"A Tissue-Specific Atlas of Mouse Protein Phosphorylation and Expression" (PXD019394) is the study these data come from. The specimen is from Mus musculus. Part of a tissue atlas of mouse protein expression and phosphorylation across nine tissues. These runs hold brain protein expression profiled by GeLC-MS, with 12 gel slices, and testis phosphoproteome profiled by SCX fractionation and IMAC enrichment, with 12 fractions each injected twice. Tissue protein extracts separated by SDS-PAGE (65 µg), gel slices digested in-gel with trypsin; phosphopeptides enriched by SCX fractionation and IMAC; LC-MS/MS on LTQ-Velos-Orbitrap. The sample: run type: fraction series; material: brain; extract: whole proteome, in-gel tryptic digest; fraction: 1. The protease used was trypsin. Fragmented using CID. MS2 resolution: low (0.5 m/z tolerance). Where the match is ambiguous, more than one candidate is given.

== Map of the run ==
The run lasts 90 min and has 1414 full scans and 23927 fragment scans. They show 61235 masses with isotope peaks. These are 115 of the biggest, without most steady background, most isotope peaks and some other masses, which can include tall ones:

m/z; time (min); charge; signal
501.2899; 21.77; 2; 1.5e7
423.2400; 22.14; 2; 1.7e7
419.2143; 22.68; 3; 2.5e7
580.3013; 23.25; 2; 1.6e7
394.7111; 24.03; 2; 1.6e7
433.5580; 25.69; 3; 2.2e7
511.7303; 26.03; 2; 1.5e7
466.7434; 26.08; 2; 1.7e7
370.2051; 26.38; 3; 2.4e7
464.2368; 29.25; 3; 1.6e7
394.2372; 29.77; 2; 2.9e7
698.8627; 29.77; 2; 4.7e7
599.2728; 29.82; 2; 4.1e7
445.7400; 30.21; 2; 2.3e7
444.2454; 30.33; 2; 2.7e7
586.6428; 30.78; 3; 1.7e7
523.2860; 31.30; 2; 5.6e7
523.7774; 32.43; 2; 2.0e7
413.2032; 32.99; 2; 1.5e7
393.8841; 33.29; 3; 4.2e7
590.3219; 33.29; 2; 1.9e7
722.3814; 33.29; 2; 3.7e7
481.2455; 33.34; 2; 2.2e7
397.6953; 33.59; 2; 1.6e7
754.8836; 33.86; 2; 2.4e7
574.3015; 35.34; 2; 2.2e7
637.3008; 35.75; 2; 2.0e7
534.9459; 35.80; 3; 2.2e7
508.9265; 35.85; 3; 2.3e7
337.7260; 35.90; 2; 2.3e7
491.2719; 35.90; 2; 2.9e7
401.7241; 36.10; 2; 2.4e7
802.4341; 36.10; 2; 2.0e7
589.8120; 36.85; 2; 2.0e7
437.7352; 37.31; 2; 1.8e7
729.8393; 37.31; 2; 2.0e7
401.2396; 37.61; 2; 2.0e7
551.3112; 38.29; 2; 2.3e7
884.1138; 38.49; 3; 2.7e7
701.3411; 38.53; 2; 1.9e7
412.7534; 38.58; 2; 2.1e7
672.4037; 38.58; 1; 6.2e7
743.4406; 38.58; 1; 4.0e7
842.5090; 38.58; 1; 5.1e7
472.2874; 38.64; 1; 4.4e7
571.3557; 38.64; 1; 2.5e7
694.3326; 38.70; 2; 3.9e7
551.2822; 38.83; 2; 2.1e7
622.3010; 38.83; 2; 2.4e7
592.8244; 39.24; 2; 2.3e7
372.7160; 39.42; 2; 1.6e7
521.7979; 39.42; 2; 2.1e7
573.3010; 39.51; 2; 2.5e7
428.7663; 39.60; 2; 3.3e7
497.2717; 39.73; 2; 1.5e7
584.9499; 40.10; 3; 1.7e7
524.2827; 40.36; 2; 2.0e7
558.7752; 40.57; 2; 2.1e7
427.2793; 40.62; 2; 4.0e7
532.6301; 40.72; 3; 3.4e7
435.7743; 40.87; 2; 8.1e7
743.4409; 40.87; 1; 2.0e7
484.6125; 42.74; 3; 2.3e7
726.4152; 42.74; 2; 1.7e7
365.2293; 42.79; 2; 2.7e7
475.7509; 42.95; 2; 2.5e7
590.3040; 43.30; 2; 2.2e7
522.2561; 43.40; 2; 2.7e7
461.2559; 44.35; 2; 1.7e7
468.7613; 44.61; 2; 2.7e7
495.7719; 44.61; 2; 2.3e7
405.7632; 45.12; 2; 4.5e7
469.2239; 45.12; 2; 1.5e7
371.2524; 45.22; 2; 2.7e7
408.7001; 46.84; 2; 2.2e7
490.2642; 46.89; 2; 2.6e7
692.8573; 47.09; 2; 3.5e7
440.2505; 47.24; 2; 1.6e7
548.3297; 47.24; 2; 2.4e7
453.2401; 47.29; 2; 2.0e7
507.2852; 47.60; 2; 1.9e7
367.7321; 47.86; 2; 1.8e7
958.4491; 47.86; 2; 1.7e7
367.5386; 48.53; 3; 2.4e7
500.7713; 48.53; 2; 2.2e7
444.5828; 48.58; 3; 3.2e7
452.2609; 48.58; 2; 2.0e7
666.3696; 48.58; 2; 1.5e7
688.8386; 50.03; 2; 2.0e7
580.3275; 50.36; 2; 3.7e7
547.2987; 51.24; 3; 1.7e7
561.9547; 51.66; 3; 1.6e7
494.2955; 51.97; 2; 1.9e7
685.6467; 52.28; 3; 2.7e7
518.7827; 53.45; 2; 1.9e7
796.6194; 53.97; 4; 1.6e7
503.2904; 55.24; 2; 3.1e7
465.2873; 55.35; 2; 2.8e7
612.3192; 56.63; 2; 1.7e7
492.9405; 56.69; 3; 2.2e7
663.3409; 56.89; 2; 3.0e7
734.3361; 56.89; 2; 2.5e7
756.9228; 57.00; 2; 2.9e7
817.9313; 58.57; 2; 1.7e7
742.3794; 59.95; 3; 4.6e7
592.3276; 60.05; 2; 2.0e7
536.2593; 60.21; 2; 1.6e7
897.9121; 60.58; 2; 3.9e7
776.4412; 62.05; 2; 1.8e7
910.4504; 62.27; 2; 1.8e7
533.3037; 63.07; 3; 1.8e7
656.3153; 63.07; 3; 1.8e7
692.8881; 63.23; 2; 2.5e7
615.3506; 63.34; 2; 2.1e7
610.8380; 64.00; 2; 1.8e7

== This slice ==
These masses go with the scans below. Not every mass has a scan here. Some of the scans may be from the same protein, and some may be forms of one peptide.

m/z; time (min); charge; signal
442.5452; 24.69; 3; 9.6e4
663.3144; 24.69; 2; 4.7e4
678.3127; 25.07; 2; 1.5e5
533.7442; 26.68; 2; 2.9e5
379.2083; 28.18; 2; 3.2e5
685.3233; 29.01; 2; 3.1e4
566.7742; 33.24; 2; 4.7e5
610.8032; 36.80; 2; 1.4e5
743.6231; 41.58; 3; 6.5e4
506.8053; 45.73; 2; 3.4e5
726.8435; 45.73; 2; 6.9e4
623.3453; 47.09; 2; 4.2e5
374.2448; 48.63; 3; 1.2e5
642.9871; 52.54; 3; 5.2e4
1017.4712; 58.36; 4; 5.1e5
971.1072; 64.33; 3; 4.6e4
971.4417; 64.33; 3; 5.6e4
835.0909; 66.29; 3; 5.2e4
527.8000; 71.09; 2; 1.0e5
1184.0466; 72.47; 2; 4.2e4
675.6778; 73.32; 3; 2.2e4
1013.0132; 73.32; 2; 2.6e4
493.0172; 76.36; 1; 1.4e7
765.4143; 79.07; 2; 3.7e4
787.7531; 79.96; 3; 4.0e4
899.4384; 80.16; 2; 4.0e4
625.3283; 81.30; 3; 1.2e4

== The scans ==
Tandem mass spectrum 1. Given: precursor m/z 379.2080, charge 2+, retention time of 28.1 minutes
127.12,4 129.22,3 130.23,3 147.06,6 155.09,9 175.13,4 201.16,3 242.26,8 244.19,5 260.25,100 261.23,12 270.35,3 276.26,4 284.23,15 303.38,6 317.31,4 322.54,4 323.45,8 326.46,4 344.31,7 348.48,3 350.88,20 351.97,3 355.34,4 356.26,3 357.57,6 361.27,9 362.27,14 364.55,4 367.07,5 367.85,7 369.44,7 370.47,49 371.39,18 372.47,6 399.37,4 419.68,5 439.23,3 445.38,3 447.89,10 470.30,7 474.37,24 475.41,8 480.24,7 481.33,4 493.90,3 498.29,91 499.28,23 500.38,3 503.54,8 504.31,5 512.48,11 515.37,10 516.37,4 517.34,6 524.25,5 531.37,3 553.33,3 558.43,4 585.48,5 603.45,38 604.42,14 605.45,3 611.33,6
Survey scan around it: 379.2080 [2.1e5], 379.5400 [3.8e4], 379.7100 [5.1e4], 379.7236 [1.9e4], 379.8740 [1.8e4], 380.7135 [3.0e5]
Suggested sequence: GPEVDIK
Match probability: 0.60
Next best: n/a
Fragment matches:
260.25 → y2
474.37 → y4
603.45 → y5
350.88 → y6^2
155.09 → b2
284.23 → b3
498.29 → b5
611.33 → b6
242.26 → y2-H2O
480.24 → b5-H2O
127.12 → a2
370.47 → precursor-H2O^2
475.41 → y4 isotope
499.28 → b5 isotope
604.42 → y5 isotope

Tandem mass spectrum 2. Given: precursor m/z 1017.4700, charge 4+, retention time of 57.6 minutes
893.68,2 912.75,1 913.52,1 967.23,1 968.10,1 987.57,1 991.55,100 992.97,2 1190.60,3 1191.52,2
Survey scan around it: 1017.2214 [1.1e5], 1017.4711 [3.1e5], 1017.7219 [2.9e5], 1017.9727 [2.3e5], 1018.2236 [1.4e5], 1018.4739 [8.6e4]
Suggested sequence: GANSDLPEEVTVLVNKSTQM(+15.99)E(+57.02)C(+57.02)SSSGNPAPRNYWQK
Match probability: 0.10
Next best: GANSD(+57.02)LPEEVTVLVNKSTQM(+15.99)EC(+57.02)SSSGNPAPRNYWQK (prob. 0.05); (+57.02)-GANSDLPEEVTVLVNKSTQM(+15.99)EC(+57.02)SSSGNPAPRNYWQK (prob. 0.05); GANSDLPE(+57.02)EVTVLVNKSTQM(+15.99)EC(+57.02)SSSGNPAPRNYWQK (prob. 0.05)
These differ only in where the modification sits.
Fragment matches (first sequence):
991.55 → y7

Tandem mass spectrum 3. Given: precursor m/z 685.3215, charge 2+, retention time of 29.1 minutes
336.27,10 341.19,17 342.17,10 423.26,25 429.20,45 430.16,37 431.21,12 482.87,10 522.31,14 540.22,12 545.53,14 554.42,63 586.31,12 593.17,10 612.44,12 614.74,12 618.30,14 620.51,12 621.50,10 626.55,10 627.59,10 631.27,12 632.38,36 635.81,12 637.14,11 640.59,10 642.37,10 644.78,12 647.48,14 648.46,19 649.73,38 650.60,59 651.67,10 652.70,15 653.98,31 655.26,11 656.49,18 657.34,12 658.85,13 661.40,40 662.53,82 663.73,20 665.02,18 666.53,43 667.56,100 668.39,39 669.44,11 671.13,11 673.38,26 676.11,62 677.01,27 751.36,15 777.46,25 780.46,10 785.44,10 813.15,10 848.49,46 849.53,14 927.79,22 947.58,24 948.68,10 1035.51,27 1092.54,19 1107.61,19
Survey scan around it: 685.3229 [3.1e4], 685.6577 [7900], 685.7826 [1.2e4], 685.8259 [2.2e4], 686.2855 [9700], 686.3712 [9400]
Suggested sequence: YVC(+57.02)VAENTAGSAK
Match probability: 0.90
Next best: n/a
Fragment matches:
648.46 → y7
777.46 → y8
848.49 → y9
947.58 → y10
1107.61 → y11
554.42 → y11^2
423.26 → b3
522.31 → b4
676.11 → precursor-H2O^2
849.53 → y9 isotope
948.68 → y10 isotope

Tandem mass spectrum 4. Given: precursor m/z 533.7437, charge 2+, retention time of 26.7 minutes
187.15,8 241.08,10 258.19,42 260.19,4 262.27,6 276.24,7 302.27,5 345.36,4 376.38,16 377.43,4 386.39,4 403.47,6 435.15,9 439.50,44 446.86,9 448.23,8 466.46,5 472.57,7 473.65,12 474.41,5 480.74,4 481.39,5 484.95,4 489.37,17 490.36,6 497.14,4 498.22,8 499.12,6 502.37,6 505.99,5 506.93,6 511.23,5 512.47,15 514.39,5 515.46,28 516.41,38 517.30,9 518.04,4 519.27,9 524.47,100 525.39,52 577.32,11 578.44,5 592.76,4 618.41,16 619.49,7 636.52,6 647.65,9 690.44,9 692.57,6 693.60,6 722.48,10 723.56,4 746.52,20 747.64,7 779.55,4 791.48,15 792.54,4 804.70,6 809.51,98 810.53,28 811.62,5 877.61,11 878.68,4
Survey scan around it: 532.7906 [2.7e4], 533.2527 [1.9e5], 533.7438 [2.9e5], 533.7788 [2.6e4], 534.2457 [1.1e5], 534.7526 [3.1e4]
Suggested sequence: unidentified

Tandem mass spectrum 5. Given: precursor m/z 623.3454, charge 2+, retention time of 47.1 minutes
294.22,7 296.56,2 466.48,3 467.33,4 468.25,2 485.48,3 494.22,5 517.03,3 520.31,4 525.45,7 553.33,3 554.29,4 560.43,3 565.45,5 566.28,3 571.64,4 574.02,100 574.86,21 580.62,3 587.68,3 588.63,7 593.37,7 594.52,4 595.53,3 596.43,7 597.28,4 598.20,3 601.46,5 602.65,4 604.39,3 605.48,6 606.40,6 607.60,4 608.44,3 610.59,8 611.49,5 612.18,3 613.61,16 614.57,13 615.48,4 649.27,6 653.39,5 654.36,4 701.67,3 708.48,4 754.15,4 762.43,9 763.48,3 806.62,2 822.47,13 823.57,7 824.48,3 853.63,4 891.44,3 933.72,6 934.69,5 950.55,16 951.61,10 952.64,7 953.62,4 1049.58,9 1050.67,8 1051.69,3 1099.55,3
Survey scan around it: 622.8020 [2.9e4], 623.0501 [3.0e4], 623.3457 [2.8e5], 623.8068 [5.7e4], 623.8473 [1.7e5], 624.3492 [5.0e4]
Suggested sequence: VPVQNDVTVFK
Match probability: 0.99
Next best: n/a
Fragment matches:
294.22 → y2
593.37 → y5
708.48 → y6
822.47 → y7
950.55 → y8
1049.58 → y9
574.02 → y10^2
653.39 → b6
853.63 → b8
1099.55 → b10
520.31 → b5-H2O
823.57 → y7 isotope
951.61 → y8 isotope

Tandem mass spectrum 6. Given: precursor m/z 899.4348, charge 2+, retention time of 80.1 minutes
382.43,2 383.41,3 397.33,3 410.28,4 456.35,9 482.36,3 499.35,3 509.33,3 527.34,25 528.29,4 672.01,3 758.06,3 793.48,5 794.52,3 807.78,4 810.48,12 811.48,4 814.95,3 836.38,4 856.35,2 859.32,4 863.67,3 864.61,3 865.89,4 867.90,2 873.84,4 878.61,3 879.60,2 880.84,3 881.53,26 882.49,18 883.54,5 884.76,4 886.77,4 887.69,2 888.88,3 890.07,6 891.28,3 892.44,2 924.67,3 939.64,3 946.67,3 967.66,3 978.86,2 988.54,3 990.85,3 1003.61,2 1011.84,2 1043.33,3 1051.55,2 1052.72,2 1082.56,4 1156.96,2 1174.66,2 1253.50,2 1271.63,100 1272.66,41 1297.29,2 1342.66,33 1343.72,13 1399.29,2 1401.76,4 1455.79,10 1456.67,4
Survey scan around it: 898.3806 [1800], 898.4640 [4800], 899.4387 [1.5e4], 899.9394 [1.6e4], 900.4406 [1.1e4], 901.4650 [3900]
Suggested sequence: GADVLAPWEDSFLSYK
Match probability: 0.90
Next best: n/a
Fragment matches:
397.33 → y3
988.54 → y8
1174.66 → y9
1271.63 → y10
1342.66 → y11
672.01 → y11^2
1455.79 → y12
456.35 → b5
527.34 → b6
810.48 → b8
939.64 → b9
1401.76 → b13
509.33 → b6-H2O
499.35 → a6
528.29 → b6 isotope
811.48 → b8 isotope
1272.66 → y10 isotope
1343.72 → y11 isotope
1456.67 → y12 isotope

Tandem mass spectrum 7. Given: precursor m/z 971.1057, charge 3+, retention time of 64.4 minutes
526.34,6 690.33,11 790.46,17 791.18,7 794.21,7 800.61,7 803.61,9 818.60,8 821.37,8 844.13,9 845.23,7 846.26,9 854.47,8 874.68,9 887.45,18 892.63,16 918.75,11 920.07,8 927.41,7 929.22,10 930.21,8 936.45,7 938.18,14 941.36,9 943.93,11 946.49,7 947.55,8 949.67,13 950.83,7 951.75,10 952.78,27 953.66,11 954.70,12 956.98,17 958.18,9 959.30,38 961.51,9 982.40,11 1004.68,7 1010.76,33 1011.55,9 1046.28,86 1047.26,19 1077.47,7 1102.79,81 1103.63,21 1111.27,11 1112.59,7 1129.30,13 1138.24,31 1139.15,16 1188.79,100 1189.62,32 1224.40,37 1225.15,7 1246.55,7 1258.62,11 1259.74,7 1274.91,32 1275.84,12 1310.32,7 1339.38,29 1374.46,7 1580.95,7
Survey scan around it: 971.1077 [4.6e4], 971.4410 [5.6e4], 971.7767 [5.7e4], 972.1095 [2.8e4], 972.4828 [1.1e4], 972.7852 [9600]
Suggested sequence: FSETATAIAYEQHGFFEQAQESYEK
Match probability: 0.99
Next best: n/a
Fragment matches:
526.34 → y4
854.47 → y7
982.40 → y8
1111.27 → y9
1258.62 → y10
800.61 → y13^2
929.22 → y15^2
1010.76 → y16^2
1046.28 → y17^2
1102.79 → y18^2
1138.24 → y19^2
1188.79 → y20^2
1224.40 → y21^2
1274.91 → y22^2
1339.38 → y23^2
821.37 → b8
920.07 → y15-H2O^2
690.33 → b7-H2O
818.60 → b15-H2O^2
892.63 → b9 or b16-NH3^2
1129.30 → b20^2 or y19-H2O^2
1259.74 → y10 isotope

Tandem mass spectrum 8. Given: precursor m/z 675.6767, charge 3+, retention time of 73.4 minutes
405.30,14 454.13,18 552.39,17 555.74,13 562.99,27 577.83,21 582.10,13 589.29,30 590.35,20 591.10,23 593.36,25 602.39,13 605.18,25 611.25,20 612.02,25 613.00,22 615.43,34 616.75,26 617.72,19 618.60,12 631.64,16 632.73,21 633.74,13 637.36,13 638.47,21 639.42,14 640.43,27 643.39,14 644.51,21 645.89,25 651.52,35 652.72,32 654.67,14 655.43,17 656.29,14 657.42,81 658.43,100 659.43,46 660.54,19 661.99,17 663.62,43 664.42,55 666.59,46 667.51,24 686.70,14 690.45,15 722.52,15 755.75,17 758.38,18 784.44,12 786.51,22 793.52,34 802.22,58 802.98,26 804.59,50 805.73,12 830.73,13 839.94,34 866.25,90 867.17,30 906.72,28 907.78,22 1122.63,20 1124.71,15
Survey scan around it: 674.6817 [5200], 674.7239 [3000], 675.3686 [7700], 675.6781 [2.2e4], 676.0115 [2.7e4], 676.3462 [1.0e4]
Suggested sequence: YLQFVAALTDVNTPDETK
Match probability: 0.99
Next best: n/a
Fragment matches:
589.29 → y5
690.45 → y6
804.59 → y7
405.30 → b3
552.39 → b4
651.52 → b5
722.52 → b6
793.52 → b7
906.72 → b8
1122.63 → b10
786.51 → y7-H2O
805.73 → y7 isotope

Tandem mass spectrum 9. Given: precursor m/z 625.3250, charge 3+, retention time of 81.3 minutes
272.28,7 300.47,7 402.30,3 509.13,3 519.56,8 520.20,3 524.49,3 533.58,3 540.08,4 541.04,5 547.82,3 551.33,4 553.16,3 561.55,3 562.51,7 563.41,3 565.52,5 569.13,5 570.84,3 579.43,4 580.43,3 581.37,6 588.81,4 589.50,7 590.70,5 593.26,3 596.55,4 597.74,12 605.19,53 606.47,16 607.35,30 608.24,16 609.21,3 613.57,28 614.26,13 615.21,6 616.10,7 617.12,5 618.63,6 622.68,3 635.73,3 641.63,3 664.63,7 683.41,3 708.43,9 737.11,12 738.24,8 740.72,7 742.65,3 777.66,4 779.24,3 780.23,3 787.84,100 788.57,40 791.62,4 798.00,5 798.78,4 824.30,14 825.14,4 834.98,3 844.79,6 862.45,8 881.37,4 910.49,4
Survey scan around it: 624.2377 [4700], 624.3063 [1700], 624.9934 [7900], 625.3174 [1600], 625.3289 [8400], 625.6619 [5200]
Suggested sequence: unknown

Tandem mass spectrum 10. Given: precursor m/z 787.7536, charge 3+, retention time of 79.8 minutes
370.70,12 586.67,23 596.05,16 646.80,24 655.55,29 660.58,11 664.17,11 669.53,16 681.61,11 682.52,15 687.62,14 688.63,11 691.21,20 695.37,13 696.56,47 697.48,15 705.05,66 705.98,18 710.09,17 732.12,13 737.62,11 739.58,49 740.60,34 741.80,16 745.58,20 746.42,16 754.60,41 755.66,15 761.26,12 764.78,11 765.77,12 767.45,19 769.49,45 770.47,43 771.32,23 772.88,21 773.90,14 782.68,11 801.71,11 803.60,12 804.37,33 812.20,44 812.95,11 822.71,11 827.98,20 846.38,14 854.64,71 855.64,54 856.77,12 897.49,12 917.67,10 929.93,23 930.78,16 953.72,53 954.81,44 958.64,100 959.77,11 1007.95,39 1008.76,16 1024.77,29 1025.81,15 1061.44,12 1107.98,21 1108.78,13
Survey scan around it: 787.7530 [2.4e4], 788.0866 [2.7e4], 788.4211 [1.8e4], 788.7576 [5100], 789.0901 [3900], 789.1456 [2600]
Suggested sequence: FSIVGGDRDNEFAVDPILGLVK
Match probability: 0.90
Next best: n/a
Fragment matches:
739.58 → y7
854.64 → y8
953.72 → y9
1024.77 → y10
586.67 → y11^2
765.77 → y14^2
929.93 → y17^2
1007.95 → y19^2
1061.44 → b10
596.05 → b11^2
669.53 → b12^2
705.05 → b13^2
754.60 → b14^2
812.20 → b15^2
1107.98 → y21^2 or b21^2
1025.81 → y10 isotope

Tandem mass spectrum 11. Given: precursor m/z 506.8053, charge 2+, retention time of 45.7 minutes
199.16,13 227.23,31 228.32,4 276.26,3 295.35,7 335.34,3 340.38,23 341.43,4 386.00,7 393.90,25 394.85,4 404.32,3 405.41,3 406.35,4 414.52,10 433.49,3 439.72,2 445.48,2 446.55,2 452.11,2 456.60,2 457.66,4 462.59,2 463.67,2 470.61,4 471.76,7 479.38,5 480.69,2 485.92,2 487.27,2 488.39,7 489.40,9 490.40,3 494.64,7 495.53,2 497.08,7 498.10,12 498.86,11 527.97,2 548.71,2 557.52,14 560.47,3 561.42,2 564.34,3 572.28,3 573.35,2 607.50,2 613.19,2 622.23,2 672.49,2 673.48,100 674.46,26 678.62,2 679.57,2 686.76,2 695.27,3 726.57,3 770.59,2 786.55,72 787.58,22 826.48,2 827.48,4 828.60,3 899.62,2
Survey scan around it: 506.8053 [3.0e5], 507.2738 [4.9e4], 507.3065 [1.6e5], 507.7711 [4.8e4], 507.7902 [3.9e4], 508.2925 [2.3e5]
Suggested sequence: unidentified

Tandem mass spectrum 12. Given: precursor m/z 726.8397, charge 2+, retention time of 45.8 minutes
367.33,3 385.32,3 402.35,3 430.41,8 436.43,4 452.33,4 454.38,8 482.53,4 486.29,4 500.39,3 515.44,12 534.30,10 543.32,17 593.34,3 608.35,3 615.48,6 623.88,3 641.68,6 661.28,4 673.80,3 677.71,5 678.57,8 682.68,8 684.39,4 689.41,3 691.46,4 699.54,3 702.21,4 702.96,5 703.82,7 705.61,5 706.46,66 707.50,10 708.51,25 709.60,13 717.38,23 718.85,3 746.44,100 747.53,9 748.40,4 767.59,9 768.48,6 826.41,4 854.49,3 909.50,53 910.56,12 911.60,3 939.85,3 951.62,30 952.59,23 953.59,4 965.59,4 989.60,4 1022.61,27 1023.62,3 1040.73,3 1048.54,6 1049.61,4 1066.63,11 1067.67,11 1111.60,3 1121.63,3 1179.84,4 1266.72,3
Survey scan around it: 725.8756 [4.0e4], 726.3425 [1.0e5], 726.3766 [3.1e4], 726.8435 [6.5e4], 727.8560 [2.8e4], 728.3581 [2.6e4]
Suggested sequence: LGC(+57.02)VLYPDAC(+57.02)QR with an M+1 precursor
Match probability: 0.99
Next best: n/a
Fragment matches:
534.30 → y4
746.44 → y6
909.50 → y7
1022.61 → y8
430.41 → b4
543.32 → b5
706.46 → b6
989.60 → b9
402.35 → a4
515.44 → a5
717.38 → precursor-H2O^2
707.50 → b6 isotope
747.53 → y6 isotope
910.56 → y7 isotope
1023.62 → y8 isotope

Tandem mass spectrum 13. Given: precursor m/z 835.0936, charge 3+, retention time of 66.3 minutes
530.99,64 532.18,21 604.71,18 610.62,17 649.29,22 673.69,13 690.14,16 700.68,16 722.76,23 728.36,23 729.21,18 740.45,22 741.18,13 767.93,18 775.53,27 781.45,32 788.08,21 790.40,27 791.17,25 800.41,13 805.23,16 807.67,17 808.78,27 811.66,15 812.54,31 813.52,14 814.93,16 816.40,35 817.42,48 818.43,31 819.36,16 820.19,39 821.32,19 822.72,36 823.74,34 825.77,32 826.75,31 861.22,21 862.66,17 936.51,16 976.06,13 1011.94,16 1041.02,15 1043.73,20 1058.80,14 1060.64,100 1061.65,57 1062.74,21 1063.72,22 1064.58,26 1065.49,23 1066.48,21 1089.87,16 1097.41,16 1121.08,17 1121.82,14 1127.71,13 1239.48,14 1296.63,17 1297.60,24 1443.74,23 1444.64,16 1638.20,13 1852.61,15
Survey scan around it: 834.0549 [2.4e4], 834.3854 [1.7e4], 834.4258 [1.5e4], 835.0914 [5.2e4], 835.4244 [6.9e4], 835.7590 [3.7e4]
Suggested sequence: VINPGEQSDGELGFPETSSSLVLK
Match probability: 0.90
Next best: n/a
Fragment matches:
1060.64 → y10
530.99 → y10^2
1011.94 → y19^2
1239.48 → b12
1296.63 → b13
1443.74 → b14
722.76 → b14^2
1061.65 → y10 isotope
1444.64 → b14 isotope

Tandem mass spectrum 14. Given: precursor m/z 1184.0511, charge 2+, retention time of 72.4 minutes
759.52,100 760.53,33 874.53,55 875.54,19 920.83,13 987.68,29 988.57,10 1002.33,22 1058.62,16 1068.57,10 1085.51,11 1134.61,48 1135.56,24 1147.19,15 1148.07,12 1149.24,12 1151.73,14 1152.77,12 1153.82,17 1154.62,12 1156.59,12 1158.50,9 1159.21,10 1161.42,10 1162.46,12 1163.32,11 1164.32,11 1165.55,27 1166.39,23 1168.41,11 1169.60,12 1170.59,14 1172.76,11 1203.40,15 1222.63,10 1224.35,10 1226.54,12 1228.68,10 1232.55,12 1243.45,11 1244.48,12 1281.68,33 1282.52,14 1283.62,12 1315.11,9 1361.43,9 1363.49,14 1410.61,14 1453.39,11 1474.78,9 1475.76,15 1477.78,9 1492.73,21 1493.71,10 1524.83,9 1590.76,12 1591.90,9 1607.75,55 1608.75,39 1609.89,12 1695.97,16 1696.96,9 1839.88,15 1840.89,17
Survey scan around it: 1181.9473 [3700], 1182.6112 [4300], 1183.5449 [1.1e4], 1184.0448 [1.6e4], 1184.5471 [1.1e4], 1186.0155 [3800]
Suggested sequence: YSLYGSGNNEFFLDPESGELK with an M+1 precursor
Match probability: 0.99
Next best: n/a
Fragment matches:
759.52 → y7
874.53 → y8
987.68 → y9
1134.61 → y10
1281.68 → y11
1410.61 → y12
1524.83 → y13
1695.97 → y15
1839.88 → y17
1058.62 → y19^2
1085.51 → b10
1232.55 → b11
1492.73 → b13
1607.75 → b14
1068.57 → b10-NH3
1474.78 → b13-H2O
1475.76 → b13-NH3
1590.76 → b14-NH3
760.53 → y7 isotope
875.54 → y8 isotope
988.57 → y9 isotope
1135.56 → y10 isotope
1282.52 → y11 isotope
1493.71 → b13 isotope
1591.90 → b14-NH3 isotope
1608.75 → b14 isotope
1696.96 → y15 isotope
1840.89 → y17 isotope

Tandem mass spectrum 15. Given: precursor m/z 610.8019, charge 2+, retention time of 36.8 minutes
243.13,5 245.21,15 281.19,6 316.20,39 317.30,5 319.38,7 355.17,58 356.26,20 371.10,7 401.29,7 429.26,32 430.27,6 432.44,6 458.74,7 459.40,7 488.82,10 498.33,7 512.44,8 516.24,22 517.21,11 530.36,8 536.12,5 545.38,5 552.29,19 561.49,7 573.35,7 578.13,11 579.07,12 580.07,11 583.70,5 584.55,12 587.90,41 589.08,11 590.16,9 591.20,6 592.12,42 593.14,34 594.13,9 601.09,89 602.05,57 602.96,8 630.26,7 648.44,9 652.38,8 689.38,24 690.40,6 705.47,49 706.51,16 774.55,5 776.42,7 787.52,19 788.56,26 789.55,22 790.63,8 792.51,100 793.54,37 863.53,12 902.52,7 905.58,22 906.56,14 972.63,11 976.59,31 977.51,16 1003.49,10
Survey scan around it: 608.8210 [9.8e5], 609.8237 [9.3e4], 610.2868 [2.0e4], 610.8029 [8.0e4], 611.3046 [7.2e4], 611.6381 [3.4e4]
Suggested sequence: DEALSGSELTAK
Match probability: 0.99
Next best: n/a
Fragment matches:
319.38 → y3
432.44 → y4
561.49 → y5
648.44 → y6
705.47 → y7
792.51 → y8
905.58 → y9
976.59 → y10
488.82 → y10^2
245.21 → b2
316.20 → b3
429.26 → b4
516.24 → b5
573.35 → b6
902.52 → b9
1003.49 → b10
774.55 → y8-H2O
498.33 → b5-H2O
401.29 → a4
545.38 → a6
430.27 → b4 isotope
706.51 → y7 isotope
793.54 → y8 isotope
906.56 → y9 isotope
977.51 → y10 isotope

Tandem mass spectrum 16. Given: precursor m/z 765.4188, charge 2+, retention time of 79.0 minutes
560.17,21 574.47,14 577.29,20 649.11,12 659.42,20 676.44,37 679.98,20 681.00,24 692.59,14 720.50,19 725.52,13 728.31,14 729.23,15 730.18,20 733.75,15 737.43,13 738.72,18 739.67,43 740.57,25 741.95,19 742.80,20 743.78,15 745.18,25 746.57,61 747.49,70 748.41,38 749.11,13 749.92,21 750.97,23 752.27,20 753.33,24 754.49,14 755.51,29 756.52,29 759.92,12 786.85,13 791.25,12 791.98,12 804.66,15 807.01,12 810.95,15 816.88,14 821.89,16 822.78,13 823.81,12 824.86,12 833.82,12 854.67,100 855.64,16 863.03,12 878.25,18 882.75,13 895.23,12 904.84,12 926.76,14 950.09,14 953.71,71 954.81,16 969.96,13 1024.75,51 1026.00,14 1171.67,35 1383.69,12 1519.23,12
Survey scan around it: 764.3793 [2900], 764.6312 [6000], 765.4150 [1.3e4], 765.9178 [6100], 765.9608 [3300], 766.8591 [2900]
Against scan 10, this peptide measures about 831.42 Da lighter. Recurring here: that scan's y7, y8, y9 and y10.
Suggested sequence: DNEFAVDPILGLVK
Match probability: 0.90
Next best: n/a
Fragment matches:
739.67 → y7
854.67 → y8
953.71 → y9
1024.75 → y10
577.29 → b5
676.44 → b6
659.42 → b6-NH3
1171.67 → b11 or y11
756.52 → precursor-H2O^2
740.57 → y7 isotope
855.64 → y8 isotope
954.81 → y9 isotope

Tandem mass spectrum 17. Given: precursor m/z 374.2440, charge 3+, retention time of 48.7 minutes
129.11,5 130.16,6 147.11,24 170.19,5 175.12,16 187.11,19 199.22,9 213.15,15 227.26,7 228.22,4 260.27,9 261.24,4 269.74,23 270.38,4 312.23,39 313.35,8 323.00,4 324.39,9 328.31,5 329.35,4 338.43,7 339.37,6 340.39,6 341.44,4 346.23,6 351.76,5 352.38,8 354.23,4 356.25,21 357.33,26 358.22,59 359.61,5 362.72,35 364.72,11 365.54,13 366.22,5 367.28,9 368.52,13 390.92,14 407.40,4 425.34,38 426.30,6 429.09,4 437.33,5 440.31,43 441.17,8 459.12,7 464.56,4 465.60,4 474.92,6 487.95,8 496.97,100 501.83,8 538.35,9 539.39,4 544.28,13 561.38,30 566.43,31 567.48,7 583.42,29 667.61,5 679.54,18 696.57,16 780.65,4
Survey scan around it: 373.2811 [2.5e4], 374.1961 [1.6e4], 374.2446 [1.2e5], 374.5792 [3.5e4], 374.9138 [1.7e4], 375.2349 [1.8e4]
Suggested sequence: KLVLEILHR
Match probability: 0.99
Next best: n/a
Fragment matches:
175.12 → y1
312.23 → y2
425.34 → y3
213.15 → y3^2
538.35 → y4
269.74 → y4^2
780.65 → y6
390.92 → y6^2
440.31 → y7^2
496.97 → y8^2
583.42 → b5
696.57 → b6
487.95 → y8-H2O^2
437.33 → b4-NH3
368.52 → precursor-H2O^3
426.30 → y3 isotope
539.39 → y4 isotope

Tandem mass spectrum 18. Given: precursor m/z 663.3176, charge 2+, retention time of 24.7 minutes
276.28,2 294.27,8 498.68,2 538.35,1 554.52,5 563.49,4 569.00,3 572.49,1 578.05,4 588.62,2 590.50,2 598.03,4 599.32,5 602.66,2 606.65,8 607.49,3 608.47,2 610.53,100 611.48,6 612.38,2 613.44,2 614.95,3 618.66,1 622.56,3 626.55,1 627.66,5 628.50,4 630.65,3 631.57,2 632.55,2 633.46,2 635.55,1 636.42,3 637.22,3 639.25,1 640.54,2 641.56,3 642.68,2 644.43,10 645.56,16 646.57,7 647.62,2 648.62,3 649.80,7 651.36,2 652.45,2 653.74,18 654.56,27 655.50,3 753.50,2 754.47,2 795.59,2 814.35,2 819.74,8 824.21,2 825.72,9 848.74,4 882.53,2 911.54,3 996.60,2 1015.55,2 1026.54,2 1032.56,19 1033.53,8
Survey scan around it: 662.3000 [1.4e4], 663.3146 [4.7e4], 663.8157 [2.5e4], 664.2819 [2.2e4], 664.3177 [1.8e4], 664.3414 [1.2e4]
Suggested sequence: LSENSKEEDFK
Match probability: 0.99
Next best: n/a
Fragment matches:
294.27 → y2
882.53 → y7
996.60 → y8
1032.56 → b9
654.56 → precursor-H2O^2
1033.53 → b9 isotope

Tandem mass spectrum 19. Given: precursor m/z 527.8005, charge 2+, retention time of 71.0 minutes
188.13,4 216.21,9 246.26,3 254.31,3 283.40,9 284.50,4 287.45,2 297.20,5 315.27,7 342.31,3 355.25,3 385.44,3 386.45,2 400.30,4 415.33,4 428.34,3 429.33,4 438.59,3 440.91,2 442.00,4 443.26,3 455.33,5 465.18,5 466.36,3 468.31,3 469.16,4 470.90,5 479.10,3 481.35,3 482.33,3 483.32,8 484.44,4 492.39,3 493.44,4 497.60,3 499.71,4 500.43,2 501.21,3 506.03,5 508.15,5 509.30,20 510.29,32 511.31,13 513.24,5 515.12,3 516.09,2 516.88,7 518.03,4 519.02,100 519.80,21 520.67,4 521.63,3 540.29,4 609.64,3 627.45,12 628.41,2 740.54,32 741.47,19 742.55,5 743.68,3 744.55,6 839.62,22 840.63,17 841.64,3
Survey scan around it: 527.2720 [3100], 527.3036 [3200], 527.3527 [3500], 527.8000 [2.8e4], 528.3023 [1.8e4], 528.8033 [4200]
Suggested sequence: NTVLSFFVK
Match probability: 0.98
Next best: n/a
Fragment matches:
246.26 → y2
627.45 → y5
740.54 → y6
839.62 → y7
216.21 → b2
315.27 → b3
428.34 → b4
297.20 → b3-H2O
188.13 → a2
519.02 → precursor-H2O^2
628.41 → y5 isotope
741.47 → y6 isotope

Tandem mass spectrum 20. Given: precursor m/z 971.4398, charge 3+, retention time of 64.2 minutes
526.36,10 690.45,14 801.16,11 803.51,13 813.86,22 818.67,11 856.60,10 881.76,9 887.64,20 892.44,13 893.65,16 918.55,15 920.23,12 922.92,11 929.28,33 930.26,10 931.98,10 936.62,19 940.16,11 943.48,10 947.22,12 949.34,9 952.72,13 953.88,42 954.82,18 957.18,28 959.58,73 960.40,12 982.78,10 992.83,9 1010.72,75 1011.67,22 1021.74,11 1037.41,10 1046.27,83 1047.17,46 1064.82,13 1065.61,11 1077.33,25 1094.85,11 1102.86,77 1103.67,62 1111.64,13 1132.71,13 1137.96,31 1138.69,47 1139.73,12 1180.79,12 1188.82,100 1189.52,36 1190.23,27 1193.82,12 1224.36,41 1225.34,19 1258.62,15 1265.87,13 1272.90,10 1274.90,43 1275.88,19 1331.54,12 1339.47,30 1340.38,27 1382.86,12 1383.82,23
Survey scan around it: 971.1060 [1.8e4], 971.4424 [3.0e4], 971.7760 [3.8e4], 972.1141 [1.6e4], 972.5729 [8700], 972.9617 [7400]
Suggested sequence: FSETATAIAYEQHGFFEQAQESYEK with an M+1 precursor
Match probability: 0.60
Next best: FSETATAIAYEQ(+0.98)HGFFEQAQESYEK (prob. 0.35)
Deamidation and a 13C precursor both add about 1 Da.
Fragment matches (first sequence):
526.36 → y4
1111.64 → y9
1258.62 → y10
929.28 → y15^2
1010.72 → y16^2
1046.27 → y17^2
1102.86 → y18^2
1137.96 → y19^2
1188.82 → y20^2
1224.36 → y21^2
1274.90 → y22^2
1339.47 → y23^2
1382.86 → y24^2
892.44 → b9
1193.82 → b21^2

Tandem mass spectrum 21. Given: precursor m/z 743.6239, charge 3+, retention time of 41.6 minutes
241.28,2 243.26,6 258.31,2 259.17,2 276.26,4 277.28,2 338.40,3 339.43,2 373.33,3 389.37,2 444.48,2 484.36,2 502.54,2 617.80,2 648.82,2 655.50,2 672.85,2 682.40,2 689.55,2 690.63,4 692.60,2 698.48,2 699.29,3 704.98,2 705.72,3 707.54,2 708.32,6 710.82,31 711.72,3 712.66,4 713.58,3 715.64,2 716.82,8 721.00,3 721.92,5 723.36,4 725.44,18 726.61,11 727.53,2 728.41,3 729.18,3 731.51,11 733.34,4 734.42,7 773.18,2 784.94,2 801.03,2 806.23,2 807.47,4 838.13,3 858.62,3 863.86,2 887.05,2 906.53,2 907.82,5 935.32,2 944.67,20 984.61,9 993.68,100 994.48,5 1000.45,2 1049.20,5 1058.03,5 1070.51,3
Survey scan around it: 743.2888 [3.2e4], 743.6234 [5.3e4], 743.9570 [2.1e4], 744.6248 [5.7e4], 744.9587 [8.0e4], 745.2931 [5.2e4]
Suggested sequence: GHPQEQEEEEEEEEEEDK
Match probability: 0.90
Next best: n/a
Fragment matches:
806.23 → b7
935.32 → b8
984.61 → b16^2

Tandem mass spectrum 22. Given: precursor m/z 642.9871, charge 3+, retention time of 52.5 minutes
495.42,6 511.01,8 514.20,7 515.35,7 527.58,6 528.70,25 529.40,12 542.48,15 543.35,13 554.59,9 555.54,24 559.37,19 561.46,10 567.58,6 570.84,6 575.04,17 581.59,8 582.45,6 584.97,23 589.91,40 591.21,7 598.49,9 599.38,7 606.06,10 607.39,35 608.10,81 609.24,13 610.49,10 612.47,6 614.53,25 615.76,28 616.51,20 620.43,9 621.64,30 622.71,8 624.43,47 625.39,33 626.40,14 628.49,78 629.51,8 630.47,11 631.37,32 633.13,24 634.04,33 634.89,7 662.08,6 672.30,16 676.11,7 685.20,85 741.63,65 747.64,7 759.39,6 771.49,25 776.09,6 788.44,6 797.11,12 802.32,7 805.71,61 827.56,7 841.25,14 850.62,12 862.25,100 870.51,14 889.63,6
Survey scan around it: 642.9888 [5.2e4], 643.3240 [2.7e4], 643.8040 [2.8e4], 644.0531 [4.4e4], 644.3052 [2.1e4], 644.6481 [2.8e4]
Suggested sequence: GM(+15.99)LQLLSNC(+57.02)PAETAHLR
Match probability: 0.95
Next best: n/a
Fragment matches:
584.97 → y10^2
628.49 → y11^2
685.20 → y12^2
741.63 → y13^2
805.71 → y14^2
862.25 → y15^2
559.37 → b5
672.30 → b6
759.39 → b7

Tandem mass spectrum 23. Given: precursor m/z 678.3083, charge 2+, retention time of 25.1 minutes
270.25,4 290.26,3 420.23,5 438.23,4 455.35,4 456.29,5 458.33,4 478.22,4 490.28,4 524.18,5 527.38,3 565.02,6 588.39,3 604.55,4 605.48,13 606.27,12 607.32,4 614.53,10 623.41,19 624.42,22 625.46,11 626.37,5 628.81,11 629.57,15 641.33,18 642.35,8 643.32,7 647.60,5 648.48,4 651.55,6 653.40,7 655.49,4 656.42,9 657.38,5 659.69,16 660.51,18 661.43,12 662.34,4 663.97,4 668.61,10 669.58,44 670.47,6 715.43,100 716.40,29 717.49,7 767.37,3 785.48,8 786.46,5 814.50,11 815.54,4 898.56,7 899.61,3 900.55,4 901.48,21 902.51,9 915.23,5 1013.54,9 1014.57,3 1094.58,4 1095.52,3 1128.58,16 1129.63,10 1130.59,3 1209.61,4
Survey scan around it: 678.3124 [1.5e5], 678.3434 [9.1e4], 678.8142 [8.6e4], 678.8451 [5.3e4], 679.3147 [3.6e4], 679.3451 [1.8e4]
Suggested sequence: GPDGQSVPQAEDR
Match probability: 0.90
Next best: n/a
Fragment matches:
290.26 → y2
490.28 → y4
715.43 → y6
814.50 → y7
901.48 → y8
270.25 → b3
455.35 → b5
641.33 → b7
438.23 → b5-NH3
524.18 → b6-H2O
623.41 → b7-H2O
624.42 → b7-NH3
669.58 → precursor-H2O^2
625.46 → b7-NH3 isotope
642.35 → b7 isotope
716.40 → y6 isotope
815.54 → y7 isotope
902.51 → y8 isotope

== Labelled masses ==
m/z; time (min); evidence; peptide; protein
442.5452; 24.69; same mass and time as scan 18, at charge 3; LSENSKEEDFK; Fat3
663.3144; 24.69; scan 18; LSENSKEEDFK; Fat3
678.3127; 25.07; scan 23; GPDGQSVPQAEDR; Ank3
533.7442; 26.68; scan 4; no label; -
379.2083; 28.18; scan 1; GPEVDIK (uncertain); -
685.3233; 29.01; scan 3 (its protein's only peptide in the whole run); YVC(+57.02)VAENTAGSAK; Hmcn1 (rests on one peptide)
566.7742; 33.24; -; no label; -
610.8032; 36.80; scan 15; DEALSGSELTAK; Trrap
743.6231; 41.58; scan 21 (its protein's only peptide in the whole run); GHPQEQEEEEEEEEEEDK; Kcnn1 (rests on one peptide)
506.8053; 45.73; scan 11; no label; -
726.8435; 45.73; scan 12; LGC(+57.02)VLYPDAC(+57.02)QR with an M+1 precursor; Fat3
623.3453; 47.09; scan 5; VPVQNDVTVFK; Ank3
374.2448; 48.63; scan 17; KLVLEILHR; Trrap
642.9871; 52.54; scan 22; GM(+15.99)LQLLSNC(+57.02)PAETAHLR; Trrap
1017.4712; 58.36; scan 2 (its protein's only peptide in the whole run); GANSDLPEEVTVLVNKSTQM(+15.99)E(+57.02)C(+57.02)SSSGNPAPRNYWQK (only a guess); Hmcn1, if the peptide is right (rests on one peptide)
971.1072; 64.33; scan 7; FSETATAIAYEQHGFFEQAQESYEK; Trrap
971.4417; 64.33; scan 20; FSETATAIAYEQHGFFEQAQESYEK with an M+1 precursor (uncertain); Trrap
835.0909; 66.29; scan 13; VINPGEQSDGELGFPETSSSLVLK; Prune2
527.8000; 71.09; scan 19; NTVLSFFVK; Fat3
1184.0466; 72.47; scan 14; YSLYGSGNNEFFLDPESGELK with an M+1 precursor; Fat3
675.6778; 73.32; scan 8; YLQFVAALTDVNTPDETK; Trrap
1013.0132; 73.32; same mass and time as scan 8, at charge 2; YLQFVAALTDVNTPDETK; Trrap
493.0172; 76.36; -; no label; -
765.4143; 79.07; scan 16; DNEFAVDPILGLVK; Fat3
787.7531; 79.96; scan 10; FSIVGGDRDNEFAVDPILGLVK; Fat3
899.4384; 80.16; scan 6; GADVLAPWEDSFLSYK; Prune2
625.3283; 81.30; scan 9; no label; -

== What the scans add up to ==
- Scans 5 and 23: 2 peptides of 480-kDa ankyrinG (Ank3, W6PPR4). These scans cover residues 2642-2654 and 2769-2779 of its 4332 residues.
- Scans 6 and 13: 2 peptides of Protein prune homolog 2 (Prune2, Q52KR3). These scans cover residues 127-150 and 927-942 of its 3084 residues.
- Scans 7, 8, 15, 17, 20 and 22: 5 peptides of Transformation/transcription domain-associated protein (Trrap, A0A1D5RLL4). These scans cover residues 21-38, 91-99, 312-328, 2427-2438 and 2771-2795 of its 3859 residues.
- Scans 10, 12, 14, 16, 18 and 19: 6 peptides of Protocadherin Fat 3 (Fat3, Q8BNA6). These scans cover residues 2670-2678, 3065-3085, 3377-3398, 3849-3859 and 4015-4026 of its 4555 residues.